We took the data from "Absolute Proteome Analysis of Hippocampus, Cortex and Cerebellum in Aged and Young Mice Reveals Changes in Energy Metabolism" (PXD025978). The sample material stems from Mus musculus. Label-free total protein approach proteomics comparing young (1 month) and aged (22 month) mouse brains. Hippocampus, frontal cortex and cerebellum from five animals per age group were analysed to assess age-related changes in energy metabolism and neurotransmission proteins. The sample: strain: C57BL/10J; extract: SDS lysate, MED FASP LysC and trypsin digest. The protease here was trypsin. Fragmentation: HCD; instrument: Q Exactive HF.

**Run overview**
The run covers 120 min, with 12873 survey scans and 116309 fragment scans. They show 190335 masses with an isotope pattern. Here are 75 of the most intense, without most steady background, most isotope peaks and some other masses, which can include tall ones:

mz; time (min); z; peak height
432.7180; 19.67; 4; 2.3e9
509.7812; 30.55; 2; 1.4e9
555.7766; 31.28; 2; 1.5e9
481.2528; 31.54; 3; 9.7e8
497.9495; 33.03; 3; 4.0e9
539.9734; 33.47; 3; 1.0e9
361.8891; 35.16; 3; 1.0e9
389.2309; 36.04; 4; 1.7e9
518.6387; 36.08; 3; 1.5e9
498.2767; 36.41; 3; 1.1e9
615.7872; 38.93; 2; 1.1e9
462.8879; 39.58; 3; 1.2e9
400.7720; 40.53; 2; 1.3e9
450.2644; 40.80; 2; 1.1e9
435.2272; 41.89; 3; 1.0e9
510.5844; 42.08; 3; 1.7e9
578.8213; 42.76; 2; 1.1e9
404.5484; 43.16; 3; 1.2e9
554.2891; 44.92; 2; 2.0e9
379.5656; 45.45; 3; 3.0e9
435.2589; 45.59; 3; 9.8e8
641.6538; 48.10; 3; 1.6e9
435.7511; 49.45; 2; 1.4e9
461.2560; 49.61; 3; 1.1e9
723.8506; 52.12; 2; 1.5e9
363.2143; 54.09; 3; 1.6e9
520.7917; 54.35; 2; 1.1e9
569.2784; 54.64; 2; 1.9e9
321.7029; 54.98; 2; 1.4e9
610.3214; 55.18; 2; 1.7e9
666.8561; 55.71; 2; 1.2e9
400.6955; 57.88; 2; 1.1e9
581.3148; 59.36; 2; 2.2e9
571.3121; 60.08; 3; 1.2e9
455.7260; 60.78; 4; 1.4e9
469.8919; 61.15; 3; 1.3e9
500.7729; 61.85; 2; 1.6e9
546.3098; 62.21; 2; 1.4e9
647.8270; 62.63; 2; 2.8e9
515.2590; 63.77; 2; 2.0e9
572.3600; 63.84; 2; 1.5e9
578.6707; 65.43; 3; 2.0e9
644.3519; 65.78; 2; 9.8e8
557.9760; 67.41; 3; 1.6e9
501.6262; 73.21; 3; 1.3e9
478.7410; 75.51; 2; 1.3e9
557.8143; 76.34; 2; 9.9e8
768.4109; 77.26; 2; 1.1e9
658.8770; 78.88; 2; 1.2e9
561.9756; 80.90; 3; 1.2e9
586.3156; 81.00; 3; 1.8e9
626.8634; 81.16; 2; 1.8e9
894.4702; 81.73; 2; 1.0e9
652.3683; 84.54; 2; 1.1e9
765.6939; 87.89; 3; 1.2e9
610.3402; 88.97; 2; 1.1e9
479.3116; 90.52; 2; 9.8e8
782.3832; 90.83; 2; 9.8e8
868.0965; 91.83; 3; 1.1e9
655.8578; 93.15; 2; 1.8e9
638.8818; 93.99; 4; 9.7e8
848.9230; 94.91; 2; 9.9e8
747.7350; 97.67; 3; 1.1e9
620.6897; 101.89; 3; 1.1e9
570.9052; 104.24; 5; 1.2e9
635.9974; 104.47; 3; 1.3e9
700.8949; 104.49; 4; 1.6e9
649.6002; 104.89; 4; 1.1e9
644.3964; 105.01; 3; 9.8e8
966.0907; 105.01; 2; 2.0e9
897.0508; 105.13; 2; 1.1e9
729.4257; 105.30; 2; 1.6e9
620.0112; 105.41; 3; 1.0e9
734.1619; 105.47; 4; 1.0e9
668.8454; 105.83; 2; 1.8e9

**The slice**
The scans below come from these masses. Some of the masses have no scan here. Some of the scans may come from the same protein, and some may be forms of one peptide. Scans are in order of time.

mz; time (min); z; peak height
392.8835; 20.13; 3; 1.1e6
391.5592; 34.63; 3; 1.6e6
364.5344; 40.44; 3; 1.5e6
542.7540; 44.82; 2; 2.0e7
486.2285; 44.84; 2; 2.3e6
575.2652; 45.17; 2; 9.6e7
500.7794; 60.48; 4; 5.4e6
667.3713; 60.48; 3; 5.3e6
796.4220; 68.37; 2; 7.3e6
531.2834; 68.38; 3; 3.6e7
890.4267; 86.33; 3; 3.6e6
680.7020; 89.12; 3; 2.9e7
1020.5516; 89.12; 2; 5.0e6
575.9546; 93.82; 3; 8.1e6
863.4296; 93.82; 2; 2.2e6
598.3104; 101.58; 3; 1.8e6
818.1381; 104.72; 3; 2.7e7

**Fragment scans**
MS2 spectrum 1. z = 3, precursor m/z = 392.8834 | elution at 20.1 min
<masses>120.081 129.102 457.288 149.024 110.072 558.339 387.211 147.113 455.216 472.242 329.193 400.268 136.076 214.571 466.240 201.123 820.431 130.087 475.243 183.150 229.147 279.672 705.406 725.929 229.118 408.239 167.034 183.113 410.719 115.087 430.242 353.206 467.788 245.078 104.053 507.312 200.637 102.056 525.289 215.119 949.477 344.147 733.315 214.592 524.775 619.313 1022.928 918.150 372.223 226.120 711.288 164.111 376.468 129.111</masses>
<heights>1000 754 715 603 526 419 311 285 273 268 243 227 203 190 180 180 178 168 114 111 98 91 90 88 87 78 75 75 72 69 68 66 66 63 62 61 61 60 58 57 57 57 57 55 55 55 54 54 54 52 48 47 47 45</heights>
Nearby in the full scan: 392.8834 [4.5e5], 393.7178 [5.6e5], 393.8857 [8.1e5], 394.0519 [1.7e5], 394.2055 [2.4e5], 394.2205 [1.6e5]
First choice: KVEDFTGPRK
Conf.: 0.99
Source protein: Adipocyte-related X-chromosome expressed sequence 1 (Arxes1, C0HK79)
Explained peaks:
m/z 120.081: imm(F)
m/z 129.102: y1-H2O
m/z 457.288: y4
m/z 558.339: y5
m/z 387.211: prec-NH3+++
m/z 147.113: y1
m/z 455.216: b4-NH3
m/z 472.242: b4
m/z 400.268: y3
m/z 466.240: y8-H2O++
m/z 201.123: internal-VE-CO
m/z 820.431: y7
m/z 130.087: y1-NH3
m/z 475.243: y8++
m/z 229.147: y4++
m/z 279.672: y5++
m/z 705.406: y6
m/z 229.118: internal-VE
m/z 410.719: y7++
m/z 353.206: y6++
m/z 245.078: internal-ED
m/z 200.637: y3++
m/z 102.056: imm(E)
m/z 949.477: y8
m/z 344.147: internal-VED
m/z 524.775: y9++
m/z 619.313: b5

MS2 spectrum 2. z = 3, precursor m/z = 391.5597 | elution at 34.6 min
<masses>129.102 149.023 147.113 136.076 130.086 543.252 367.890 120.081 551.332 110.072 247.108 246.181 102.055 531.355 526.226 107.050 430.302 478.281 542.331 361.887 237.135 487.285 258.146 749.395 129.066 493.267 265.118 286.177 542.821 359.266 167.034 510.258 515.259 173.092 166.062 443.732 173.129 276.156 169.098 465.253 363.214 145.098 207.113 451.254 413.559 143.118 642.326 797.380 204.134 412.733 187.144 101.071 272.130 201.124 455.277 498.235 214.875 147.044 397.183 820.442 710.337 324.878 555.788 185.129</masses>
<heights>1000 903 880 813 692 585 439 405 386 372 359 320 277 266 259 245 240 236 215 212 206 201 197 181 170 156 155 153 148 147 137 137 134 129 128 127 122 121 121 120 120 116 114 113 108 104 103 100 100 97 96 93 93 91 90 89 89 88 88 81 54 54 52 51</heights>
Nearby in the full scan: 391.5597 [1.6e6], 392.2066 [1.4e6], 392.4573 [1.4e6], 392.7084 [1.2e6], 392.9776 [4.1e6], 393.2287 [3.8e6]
First choice: QREEVTAIVK
Conf.: 0.99
Source protein: Arf-GAP with Rho-GAP domain, ANK repeat and PH domain-containing protein 1 (Arap1, Q4LDD4)
Explained peaks:
m/z 129.102: y1-H2O
m/z 147.113: y1
m/z 130.086: y1-NH3
m/z 543.252: b4
m/z 246.181: y2
m/z 102.055: imm(E)
m/z 531.355: y5
m/z 526.226: b4-NH3
m/z 430.302: y4
m/z 286.177: internal-TAI
m/z 359.266: y3
m/z 515.259: a4
m/z 642.326: b5
m/z 797.380: b7-NH3
m/z 101.071: a1
m/z 272.130: b4++
m/z 397.183: b3-NH3

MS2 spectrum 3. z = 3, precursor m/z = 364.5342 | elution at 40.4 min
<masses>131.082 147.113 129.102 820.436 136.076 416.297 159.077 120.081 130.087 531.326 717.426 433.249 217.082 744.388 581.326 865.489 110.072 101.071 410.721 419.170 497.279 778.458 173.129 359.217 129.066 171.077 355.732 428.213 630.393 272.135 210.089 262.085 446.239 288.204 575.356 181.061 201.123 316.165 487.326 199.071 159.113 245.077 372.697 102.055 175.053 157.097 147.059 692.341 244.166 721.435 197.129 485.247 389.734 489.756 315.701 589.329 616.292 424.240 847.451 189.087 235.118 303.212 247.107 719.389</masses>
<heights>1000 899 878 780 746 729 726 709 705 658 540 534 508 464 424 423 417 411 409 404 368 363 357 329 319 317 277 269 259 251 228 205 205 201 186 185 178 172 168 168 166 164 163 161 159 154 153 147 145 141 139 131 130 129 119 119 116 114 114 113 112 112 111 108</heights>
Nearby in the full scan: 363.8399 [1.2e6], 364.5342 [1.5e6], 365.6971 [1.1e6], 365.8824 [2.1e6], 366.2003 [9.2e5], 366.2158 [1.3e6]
First choice: LSACSVDIRK
Conf.: 0.99
Source protein: Transcription termination factor 2, mitochondrial (Mterf2, Q8BKY8)
Explained peaks:
m/z 147.113: y1
m/z 129.102: y1-H2O
m/z 820.436: y7
m/z 416.297: y3
m/z 130.087: y1-NH3
m/z 531.326: y4
m/z 717.426: y6
m/z 410.721: y7++
m/z 173.129: a2
m/z 359.217: y6++
m/z 630.393: y5
m/z 262.085: internal-SAC
m/z 446.239: y8++
m/z 201.123: b2
m/z 244.166: a3
m/z 489.756: y9++
m/z 315.701: y5++
m/z 303.212: y2

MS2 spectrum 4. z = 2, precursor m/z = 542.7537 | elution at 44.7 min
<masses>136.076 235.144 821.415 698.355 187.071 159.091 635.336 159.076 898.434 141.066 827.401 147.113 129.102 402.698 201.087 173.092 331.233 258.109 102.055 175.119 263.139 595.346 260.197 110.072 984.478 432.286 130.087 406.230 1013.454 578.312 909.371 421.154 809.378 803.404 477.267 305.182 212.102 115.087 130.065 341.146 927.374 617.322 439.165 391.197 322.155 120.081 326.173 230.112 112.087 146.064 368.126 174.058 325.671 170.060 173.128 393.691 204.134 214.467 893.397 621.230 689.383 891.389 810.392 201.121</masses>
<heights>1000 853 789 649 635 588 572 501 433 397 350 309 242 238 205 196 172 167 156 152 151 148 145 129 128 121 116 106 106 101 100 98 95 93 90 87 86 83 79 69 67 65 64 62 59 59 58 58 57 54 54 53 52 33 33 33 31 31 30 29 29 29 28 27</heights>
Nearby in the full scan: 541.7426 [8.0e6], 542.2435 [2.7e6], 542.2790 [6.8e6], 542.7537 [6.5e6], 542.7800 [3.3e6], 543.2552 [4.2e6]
First choice: ADAECYTALK
Conf.: 0.99
Source protein: Erlin-2 (Erlin2, Q8BFZ9)
Explained peaks:
m/z 136.076: imm(Y)
m/z 698.355: y6
m/z 187.071: b2
m/z 159.076: a2
m/z 898.434: y8
m/z 827.401: y7
m/z 147.113: y1
m/z 129.102: y1-H2O
m/z 201.087: internal-AE
m/z 173.092: internal-TA
m/z 331.233: y3
m/z 258.109: b3
m/z 102.055: imm(E)
m/z 595.346: y5
m/z 260.197: y2
m/z 432.286: y4
m/z 130.087: y1-NH3
m/z 1013.454: y9
m/z 439.165: internal-CYTA
m/z 230.112: a3
m/z 368.126: internal-CYT

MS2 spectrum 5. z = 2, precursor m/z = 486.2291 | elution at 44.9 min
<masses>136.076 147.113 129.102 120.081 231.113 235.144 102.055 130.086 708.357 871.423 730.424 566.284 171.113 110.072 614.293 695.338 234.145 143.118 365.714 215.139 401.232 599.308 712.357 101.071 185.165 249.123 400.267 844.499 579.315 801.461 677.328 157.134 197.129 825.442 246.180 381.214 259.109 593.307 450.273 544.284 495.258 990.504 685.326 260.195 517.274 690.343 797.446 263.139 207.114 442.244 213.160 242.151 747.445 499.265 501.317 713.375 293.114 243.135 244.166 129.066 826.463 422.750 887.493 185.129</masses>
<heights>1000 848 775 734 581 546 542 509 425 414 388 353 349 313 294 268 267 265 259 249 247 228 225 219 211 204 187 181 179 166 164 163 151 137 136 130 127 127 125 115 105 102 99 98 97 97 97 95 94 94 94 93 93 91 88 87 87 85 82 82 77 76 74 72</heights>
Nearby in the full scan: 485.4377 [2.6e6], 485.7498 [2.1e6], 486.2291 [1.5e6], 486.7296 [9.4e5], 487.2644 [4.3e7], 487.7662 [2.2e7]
First choice: EFEANFSK
Conf.: 0.99
Source protein: Transcription termination factor 2, mitochondrial (Mterf2, Q8BKY8)
Explained peaks:
m/z 147.113: y1
m/z 129.102: y1-H2O
m/z 120.081: imm(F)
m/z 102.055: a1
m/z 130.086: y1-NH3
m/z 695.338: y6
m/z 234.145: y2
m/z 249.123: a2
m/z 677.328: y6-H2O
m/z 381.214: y3
m/z 259.109: b2-H2O
m/z 495.258: y4

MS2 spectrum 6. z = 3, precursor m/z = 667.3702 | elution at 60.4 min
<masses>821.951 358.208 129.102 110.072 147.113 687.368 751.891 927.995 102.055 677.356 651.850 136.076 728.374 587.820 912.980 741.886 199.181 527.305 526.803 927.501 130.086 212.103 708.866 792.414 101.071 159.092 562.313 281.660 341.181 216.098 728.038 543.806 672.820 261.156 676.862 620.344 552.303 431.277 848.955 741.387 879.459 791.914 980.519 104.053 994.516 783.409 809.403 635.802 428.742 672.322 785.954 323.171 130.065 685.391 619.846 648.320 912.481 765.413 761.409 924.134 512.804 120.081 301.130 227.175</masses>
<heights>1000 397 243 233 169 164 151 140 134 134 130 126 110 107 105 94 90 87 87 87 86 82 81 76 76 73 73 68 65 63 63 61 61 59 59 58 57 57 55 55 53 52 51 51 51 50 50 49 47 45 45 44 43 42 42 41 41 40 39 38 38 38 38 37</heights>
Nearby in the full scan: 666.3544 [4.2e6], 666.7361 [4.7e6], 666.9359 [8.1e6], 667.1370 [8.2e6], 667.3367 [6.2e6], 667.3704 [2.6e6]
First choice: LLSTFPRRDVTQLDPNK
Conf.: 0.90
Source protein: FAS-associated factor 1 (Faf1, P54731)
Explained peaks:
m/z 821.951: b14++
m/z 358.208: y3
m/z 129.102: y1-H2O
m/z 147.113: y1
m/z 927.995: b16++ isotope
m/z 199.181: a2
m/z 527.305: internal-RRDV
m/z 927.501: b16++
m/z 130.086: y1-NH3
m/z 101.071: imm(Q)
m/z 341.181: y3-NH3
m/z 543.806: b9++
m/z 261.156: y2
m/z 120.081: imm(F)
m/z 227.175: b2

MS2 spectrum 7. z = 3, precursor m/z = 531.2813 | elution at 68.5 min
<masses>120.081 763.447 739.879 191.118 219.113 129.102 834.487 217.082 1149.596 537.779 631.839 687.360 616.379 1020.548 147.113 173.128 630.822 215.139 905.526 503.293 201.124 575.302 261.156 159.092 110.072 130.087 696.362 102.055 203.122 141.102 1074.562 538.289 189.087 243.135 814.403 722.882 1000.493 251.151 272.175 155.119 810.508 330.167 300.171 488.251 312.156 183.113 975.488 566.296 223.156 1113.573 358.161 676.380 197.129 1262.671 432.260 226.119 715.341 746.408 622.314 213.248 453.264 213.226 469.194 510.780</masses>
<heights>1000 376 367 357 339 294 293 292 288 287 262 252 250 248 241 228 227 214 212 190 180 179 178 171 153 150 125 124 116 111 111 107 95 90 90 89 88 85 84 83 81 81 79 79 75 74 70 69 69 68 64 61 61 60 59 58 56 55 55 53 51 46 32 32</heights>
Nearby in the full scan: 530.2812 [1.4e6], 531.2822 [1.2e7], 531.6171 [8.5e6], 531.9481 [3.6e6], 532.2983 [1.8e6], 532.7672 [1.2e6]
First choice: ISEIEDAAFLAREK
Conf.: 0.99
Source protein: Erlin-2 (Erlin2, Q8BFZ9) (or a close relative)
Explained peaks:
m/z 120.081: imm(F)
m/z 763.447: y6
m/z 739.879: y13++
m/z 191.118: internal-AF-CO
m/z 219.113: internal-AF
m/z 129.102: y1-H2O
m/z 834.487: y7
m/z 217.082: internal-SE
m/z 1149.596: y10
m/z 631.839: y11++
m/z 687.360: y12-H2O++
m/z 616.379: y5
m/z 1020.548: y9
m/z 147.113: y1
m/z 173.128: a2
m/z 215.139: internal-EI-CO
m/z 905.526: y8
m/z 503.293: y4
m/z 201.124: b2
m/z 575.302: y10++
m/z 130.087: y1-NH3
m/z 696.362: y12++
m/z 102.055: imm(E)
m/z 189.087: internal-SE-CO
m/z 243.135: internal-EI
m/z 330.167: b3
m/z 312.156: b3-H2O
m/z 183.113: b2-H2O
m/z 566.296: y10-H2O++
m/z 358.161: internal-IED
m/z 1262.671: y11
m/z 432.260: y3
m/z 453.264: y8++
m/z 510.780: y9++

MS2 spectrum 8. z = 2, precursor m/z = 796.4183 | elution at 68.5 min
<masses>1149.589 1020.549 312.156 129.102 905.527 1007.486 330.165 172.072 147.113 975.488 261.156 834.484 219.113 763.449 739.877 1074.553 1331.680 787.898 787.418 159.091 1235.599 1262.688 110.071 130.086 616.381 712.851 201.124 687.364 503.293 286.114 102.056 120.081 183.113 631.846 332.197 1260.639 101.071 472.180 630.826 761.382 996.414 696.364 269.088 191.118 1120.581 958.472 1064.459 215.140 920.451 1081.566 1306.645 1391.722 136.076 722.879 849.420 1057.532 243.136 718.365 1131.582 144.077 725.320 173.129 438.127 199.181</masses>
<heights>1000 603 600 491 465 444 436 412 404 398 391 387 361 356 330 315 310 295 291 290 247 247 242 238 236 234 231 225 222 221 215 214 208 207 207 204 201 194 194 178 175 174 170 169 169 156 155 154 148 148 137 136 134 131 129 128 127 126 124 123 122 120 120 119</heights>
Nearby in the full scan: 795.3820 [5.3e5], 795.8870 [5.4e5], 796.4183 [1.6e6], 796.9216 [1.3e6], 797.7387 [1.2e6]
Same neutral mass as scan 7, at another charge and at about the same time. Shared peaks include that scan's y7, y8, y9, y10, y11, y11++, y12++ and y13++.
First choice: ISEIEDAAFLAREK
Conf.: 0.99
Source protein: Erlin-2 (Erlin2, Q8BFZ9) (or a close relative)
Explained peaks:
m/z 1149.589: y10
m/z 1020.549: y9
m/z 312.156: b3-H2O
m/z 129.102: y1-H2O
m/z 905.527: y8
m/z 330.165: b3
m/z 147.113: y1
m/z 834.484: y7
m/z 219.113: internal-AF
m/z 763.449: y6
m/z 739.877: y13++
m/z 787.898: prec-NH3++
m/z 787.418: prec-H2O++
m/z 1262.688: y11
m/z 130.086: y1-NH3
m/z 616.381: y5
m/z 201.124: b2
m/z 687.364: y12-H2O++
m/z 503.293: y4
m/z 102.056: imm(E)
m/z 120.081: imm(F)
m/z 183.113: b2-H2O
m/z 631.846: y11++
m/z 332.197: internal-AFL
m/z 696.364: y12++
m/z 191.118: internal-AF-CO
m/z 215.140: internal-EI-CO
m/z 1391.722: y12
m/z 243.136: internal-EI
m/z 1131.582: y10-H2O
m/z 173.129: a2

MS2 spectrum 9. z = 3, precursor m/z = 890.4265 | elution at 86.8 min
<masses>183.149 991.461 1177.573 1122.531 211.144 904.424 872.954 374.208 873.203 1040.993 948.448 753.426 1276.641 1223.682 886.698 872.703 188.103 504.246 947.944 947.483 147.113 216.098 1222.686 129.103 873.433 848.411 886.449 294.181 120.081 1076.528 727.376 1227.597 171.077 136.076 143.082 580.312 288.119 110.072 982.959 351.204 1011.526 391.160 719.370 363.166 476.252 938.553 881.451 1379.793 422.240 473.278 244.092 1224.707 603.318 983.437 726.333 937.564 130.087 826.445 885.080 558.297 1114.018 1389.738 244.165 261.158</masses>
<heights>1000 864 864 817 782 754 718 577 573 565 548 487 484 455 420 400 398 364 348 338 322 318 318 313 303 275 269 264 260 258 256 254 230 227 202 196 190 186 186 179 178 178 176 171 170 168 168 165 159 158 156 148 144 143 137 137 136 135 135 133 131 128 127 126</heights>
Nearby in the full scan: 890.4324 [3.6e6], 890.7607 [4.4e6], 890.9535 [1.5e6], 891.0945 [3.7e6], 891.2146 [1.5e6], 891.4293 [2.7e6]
First choice: unknown
Some peaks fit a peptide that may have been co-isolated: GADFLVTEVENGGSLGSK/2 at m/z 890.44, with y1 147.113, b3 244.092, b4 391.160, b5 504.246, b6 603.318, y8 719.370, y9 848.411, y10 947.483, y11 1076.528, y12 1177.573, y13 1276.641

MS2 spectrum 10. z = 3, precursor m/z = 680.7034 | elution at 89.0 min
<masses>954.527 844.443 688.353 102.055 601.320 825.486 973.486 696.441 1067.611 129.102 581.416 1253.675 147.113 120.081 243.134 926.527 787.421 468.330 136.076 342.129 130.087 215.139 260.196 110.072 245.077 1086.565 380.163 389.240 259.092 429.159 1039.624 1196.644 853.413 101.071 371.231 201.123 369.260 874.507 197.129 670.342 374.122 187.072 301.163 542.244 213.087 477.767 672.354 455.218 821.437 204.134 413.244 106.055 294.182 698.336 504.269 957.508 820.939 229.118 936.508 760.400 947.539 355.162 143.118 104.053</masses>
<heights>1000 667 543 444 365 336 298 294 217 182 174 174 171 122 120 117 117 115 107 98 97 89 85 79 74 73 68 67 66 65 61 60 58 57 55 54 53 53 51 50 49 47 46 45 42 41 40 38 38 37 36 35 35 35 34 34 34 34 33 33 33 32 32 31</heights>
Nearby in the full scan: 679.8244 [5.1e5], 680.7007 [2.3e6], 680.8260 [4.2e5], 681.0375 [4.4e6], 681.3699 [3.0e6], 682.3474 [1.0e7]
First choice: RLVVLDEELEGVSPDELK
Conf.: 0.99
Source protein: Glia maturation factor beta (Gmfb, Q9CQI3)
Explained peaks:
m/z 954.527: b8
m/z 844.443: y8
m/z 688.353: y6
m/z 102.055: imm(E)
m/z 601.320: y5
m/z 825.486: b7
m/z 973.486: y9
m/z 696.441: b6
m/z 1067.611: b9
m/z 129.102: y1-H2O
m/z 581.416: b5
m/z 1253.675: b11
m/z 147.113: y1
m/z 243.134: internal-EL
m/z 926.527: a8
m/z 787.421: y7
m/z 468.330: b4
m/z 342.129: internal-PDE
m/z 130.087: y1-NH3
m/z 215.139: internal-EL-CO
m/z 260.196: y2
m/z 245.077: internal-DE
m/z 1086.565: y10
m/z 389.240: y3
m/z 259.092: internal-EE
m/z 429.159: internal-SPDE
m/z 1196.644: b10
m/z 371.231: y3-H2O
m/z 201.123: internal-LD-CO
m/z 369.260: b3
m/z 670.342: y6-H2O
m/z 374.122: internal-DEE
m/z 187.072: internal-EG
m/z 301.163: y5++
m/z 213.087: internal-PD
m/z 477.767: b8++
m/z 455.218: internal-PDEL
m/z 413.244: b7++
m/z 504.269: y4
m/z 229.118: internal-LD
m/z 936.508: b8-H2O
m/z 760.400: b14-NH3++

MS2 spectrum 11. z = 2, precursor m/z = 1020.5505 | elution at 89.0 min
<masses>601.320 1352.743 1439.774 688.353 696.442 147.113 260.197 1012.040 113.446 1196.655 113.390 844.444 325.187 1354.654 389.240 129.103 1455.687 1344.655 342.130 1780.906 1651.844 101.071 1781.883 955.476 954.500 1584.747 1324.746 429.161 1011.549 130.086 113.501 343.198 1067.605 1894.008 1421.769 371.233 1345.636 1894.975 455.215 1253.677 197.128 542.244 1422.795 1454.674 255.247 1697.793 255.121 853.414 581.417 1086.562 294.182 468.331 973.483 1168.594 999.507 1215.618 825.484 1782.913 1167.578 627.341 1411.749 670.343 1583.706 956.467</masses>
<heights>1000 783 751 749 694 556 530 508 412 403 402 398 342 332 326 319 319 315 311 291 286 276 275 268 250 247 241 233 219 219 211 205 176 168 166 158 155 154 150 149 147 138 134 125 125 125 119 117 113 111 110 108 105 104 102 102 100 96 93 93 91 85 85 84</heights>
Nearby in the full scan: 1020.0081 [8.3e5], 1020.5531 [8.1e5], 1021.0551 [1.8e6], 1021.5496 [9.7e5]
The same neutral mass as scan 10, in a different charge state and at about the same time. Shared peaks include scan 10's y1, y2, y3, y5, y6, y8, y9 and y10.
First choice: RLVVLDEELEGVSPDELK
Conf.: 0.99
Source protein: Glia maturation factor beta (Gmfb, Q9CQI3)
Explained peaks:
m/z 601.320: y5
m/z 1352.743: b12
m/z 1439.774: b13
m/z 688.353: y6
m/z 696.442: b6
m/z 147.113: y1
m/z 260.197: y2
m/z 1012.040: prec-NH3++
m/z 1196.655: b10
m/z 844.444: y8
m/z 389.240: y3
m/z 129.103: y1-H2O
m/z 1344.655: y12
m/z 342.130: internal-PDE
m/z 1780.906: b16
m/z 1651.844: b15
m/z 955.476: y9-H2O
m/z 1324.746: a12
m/z 429.161: internal-SPDE
m/z 1011.549: prec-H2O++
m/z 130.086: y1-NH3
m/z 1067.605: b9
m/z 1421.769: b13-H2O
m/z 371.233: y3-H2O
m/z 455.215: internal-PDEL
m/z 1253.677: b11
m/z 581.417: b5
m/z 1086.562: y10
m/z 468.331: b4
m/z 973.483: y9
m/z 1215.618: y11
m/z 825.484: b7
m/z 627.341: b11++
m/z 670.343: y6-H2O
m/z 956.467: y9-NH3

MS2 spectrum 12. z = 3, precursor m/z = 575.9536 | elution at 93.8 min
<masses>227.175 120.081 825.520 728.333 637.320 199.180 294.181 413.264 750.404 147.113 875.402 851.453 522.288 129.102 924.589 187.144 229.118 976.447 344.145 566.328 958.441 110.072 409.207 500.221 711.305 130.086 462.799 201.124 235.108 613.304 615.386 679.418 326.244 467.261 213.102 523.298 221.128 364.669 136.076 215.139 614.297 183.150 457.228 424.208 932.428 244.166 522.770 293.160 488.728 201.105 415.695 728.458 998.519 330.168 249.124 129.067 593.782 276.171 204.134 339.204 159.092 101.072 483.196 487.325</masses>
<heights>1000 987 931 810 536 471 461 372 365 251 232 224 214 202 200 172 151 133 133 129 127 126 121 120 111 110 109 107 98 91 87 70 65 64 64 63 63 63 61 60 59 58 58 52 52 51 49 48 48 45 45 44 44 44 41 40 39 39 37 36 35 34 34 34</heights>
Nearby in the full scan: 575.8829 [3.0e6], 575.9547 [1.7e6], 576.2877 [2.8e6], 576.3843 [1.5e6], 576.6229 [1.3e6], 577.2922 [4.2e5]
First choice: NNRDLDFTIDLDFK
Conf.: 0.99
Source protein: Protein arginine N-methyltransferase 1 (Prmt1, Q9JIF0)
Explained peaks:
m/z 120.081: imm(F)
m/z 728.333: b6
m/z 637.320: y5
m/z 294.181: y2
m/z 750.404: y6
m/z 147.113: y1
m/z 875.402: b7
m/z 851.453: y7
m/z 522.288: y4
m/z 129.102: y1-H2O
m/z 187.144: internal-TI-CO
m/z 229.118: internal-DL
m/z 976.447: b8
m/z 344.145: internal-DLD
m/z 958.441: b8-H2O
m/z 409.207: y3
m/z 500.221: b4
m/z 711.305: b6-NH3
m/z 130.086: y1-NH3
m/z 201.124: internal-DL-CO
m/z 613.304: b5
m/z 221.128: internal-FT-CO
m/z 364.669: b6++
m/z 215.139: internal-TI
m/z 457.228: internal-IDLD
m/z 488.728: b8++
m/z 998.519: y8
m/z 330.168: internal-TID
m/z 249.124: internal-FT
m/z 593.782: b10-H2O++
m/z 276.171: y2-H2O
m/z 483.196: b4-NH3
Probably co-isolated: ILVPIQQVLK/2 at m/z 575.88, with b2 227.175, b3 326.244, y4 487.325, y5 615.386, y7 825.520, y8 924.589

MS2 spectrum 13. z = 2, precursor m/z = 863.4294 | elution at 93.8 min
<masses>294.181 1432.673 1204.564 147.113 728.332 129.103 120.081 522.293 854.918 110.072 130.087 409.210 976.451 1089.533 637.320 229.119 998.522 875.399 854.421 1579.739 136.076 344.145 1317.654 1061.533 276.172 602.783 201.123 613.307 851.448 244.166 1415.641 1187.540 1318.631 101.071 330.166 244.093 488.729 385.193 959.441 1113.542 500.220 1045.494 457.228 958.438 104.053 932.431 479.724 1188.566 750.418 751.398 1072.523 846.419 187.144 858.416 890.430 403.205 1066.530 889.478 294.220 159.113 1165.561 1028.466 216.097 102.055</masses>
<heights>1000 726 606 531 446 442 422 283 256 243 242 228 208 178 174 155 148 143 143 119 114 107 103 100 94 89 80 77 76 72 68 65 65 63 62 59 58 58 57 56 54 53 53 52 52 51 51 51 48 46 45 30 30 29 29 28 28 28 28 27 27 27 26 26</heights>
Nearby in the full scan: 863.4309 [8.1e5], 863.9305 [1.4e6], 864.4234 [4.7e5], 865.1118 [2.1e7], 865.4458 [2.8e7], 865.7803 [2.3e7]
Same neutral mass as scan 12, in a different charge state and at about the same time. Recurring here: that scan's b8++, y1, y2, y3, y4, y5, y7 and y8.
First choice: NNRDLDFTIDLDFK
Conf.: 0.99
Source protein: Protein arginine N-methyltransferase 1 (Prmt1, Q9JIF0)
Explained peaks:
m/z 294.181: y2
m/z 1432.673: b12
m/z 1204.564: b10
m/z 147.113: y1
m/z 728.332: b6
m/z 129.103: y1-H2O
m/z 120.081: imm(F)
m/z 522.293: y4
m/z 854.918: prec-NH3++
m/z 130.087: y1-NH3
m/z 409.210: y3
m/z 976.451: b8
m/z 1089.533: b9
m/z 637.320: y5
m/z 229.119: internal-DL
m/z 998.522: y8
m/z 875.399: b7
m/z 854.421: prec-H2O++
m/z 1579.739: b13
m/z 344.145: internal-DLD
m/z 1317.654: b11
m/z 1061.533: a9
m/z 276.172: y2-H2O
m/z 602.783: b10++
m/z 201.123: internal-DL-CO
m/z 613.307: b5
m/z 851.448: y7
m/z 1415.641: b12-NH3
m/z 1187.540: b10-NH3
m/z 330.166: internal-TID
m/z 488.729: b8++
m/z 385.193: b3
m/z 959.441: b8-H2O isotope
m/z 1113.542: y9
m/z 500.220: b4
m/z 457.228: internal-IDLD
m/z 958.438: b8-H2O
m/z 479.724: b8-H2O++

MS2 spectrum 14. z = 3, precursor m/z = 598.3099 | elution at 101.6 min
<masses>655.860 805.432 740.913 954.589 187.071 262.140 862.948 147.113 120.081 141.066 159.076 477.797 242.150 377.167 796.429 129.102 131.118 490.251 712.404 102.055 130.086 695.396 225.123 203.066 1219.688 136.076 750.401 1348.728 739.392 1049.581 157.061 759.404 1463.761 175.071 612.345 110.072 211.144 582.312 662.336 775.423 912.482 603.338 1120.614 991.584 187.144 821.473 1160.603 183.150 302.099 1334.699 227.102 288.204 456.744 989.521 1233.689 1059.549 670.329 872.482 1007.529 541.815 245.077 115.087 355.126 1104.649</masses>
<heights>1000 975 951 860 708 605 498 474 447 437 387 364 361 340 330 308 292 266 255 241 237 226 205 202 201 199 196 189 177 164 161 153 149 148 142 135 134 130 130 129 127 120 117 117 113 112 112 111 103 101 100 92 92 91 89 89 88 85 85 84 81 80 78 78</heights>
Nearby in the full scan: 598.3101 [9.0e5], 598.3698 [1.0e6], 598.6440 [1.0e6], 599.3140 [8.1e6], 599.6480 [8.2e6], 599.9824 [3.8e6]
First choice: SDLGFITFHISADLEK
Conf.: 0.99
Source protein: Adipocyte-related X-chromosome expressed sequence 1 (Arxes1, C0HK79)
Explained peaks:
m/z 147.113: y1
m/z 120.081: imm(F)
m/z 129.102: y1-H2O
m/z 102.055: imm(E)
m/z 130.086: y1-NH3
m/z 203.066: b2
m/z 739.392: y13++
m/z 175.071: a2
m/z 110.072: imm(H)
m/z 662.336: y6
m/z 775.423: y7
m/z 912.482: y8
m/z 1160.603: y10
m/z 456.744: y8++
m/z 1059.549: y9

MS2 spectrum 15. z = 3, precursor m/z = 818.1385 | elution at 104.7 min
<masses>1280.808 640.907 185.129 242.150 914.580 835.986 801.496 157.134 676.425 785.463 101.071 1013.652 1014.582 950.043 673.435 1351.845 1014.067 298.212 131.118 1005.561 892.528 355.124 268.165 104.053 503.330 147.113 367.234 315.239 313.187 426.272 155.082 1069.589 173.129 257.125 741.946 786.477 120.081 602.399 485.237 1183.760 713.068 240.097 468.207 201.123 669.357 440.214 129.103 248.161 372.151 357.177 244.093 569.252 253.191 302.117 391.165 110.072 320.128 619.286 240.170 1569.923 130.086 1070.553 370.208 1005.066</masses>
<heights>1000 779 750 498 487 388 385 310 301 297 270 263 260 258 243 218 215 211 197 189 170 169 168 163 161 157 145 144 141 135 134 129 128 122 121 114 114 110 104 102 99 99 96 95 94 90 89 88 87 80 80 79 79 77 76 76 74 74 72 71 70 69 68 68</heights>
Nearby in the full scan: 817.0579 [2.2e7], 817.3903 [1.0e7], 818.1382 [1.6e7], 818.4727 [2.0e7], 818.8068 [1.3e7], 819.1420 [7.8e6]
First choice: LALQQDLTSMAPGLVIQAVRVTK
Conf.: 0.99
Source protein: Erlin-2 (Erlin2, Q8BFZ9)
Explained peaks:
m/z 1280.808: y12
m/z 640.907: y12++
m/z 185.129: b2
m/z 242.150: internal-LQ
m/z 914.580: y8
m/z 835.986: y16++
m/z 801.496: y7
m/z 157.134: a2
m/z 676.425: y13++
m/z 785.463: y15++
m/z 101.071: imm(Q)
m/z 1013.652: y9
m/z 950.043: y18++
m/z 673.435: y6
m/z 1351.845: y13
m/z 1014.067: y19++
m/z 298.212: b3
m/z 1005.561: y19-NH3++
m/z 892.528: y17++
m/z 268.165: internal-PGL
m/z 104.053: imm(M)
m/z 503.330: y4
m/z 147.113: y1
m/z 367.234: internal-PGLV
m/z 313.187: internal-ALQ
m/z 426.272: b4
m/z 155.082: internal-PG
m/z 1069.589: y20-NH3++
m/z 173.129: internal-VT-CO
m/z 257.125: internal-QQ
m/z 741.946: y14++
m/z 602.399: y5
m/z 485.237: internal-LQQD
m/z 1183.760: y11
m/z 201.123: internal-VT
m/z 669.357: b6
m/z 129.103: y1-H2O
m/z 248.161: y2
m/z 372.151: internal-QQD
m/z 357.177: internal-QDL
m/z 244.093: internal-QD
m/z 302.117: internal-TSM-H2O
m/z 391.165: internal-TSMA
m/z 320.128: internal-TSM
m/z 1569.923: y15
m/z 130.086: y1-NH3
m/z 370.208: internal-LQQ
m/z 1005.066: y19-H2O++

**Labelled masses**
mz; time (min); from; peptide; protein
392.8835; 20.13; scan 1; KVEDFTGPRK; Arxes1
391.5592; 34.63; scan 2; QREEVTAIVK; Arap1
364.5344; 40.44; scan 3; LSACSVDIRK; Mterf2
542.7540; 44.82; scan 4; ADAECYTALK; Erlin2
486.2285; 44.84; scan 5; EFEANFSK; Mterf2
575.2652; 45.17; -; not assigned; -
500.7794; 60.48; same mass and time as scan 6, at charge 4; LLSTFPRRDVTQLDPNK; Faf1
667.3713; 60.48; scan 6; LLSTFPRRDVTQLDPNK; Faf1
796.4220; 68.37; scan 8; ISEIEDAAFLAREK; Erlin2 (or a close relative)
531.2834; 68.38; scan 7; ISEIEDAAFLAREK; Erlin2 (or a close relative)
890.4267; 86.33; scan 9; not assigned; -
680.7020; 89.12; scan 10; RLVVLDEELEGVSPDELK; Gmfb
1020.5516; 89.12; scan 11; RLVVLDEELEGVSPDELK; Gmfb
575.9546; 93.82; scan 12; NNRDLDFTIDLDFK; Prmt1
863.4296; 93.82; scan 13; NNRDLDFTIDLDFK; Prmt1
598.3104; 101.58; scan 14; SDLGFITFHISADLEK; Arxes1
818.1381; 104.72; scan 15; LALQQDLTSMAPGLVIQAVRVTK; Erlin2

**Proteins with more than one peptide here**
- Scans 1 and 14: 2 peptides of Adipocyte-related X-chromosome expressed sequence 1 (Arxes1, C0HK79). These scans cover residues 50-59 and 61-76 of its 180 residues.
- Scans 3 and 5: 2 peptides of Transcription termination factor 2, mitochondrial (Mterf2, Q8BKY8). These scans cover residues 52-61 and 358-365 of its 385 residues.
- Scans 4, 7, 8 and 15: 3 peptides of Erlin-2 (Erlin2, Q8BFZ9). These scans cover residues 150-172, 242-255 and 258-267 of its 340 residues. 1 of the peptides could also come from a close relative.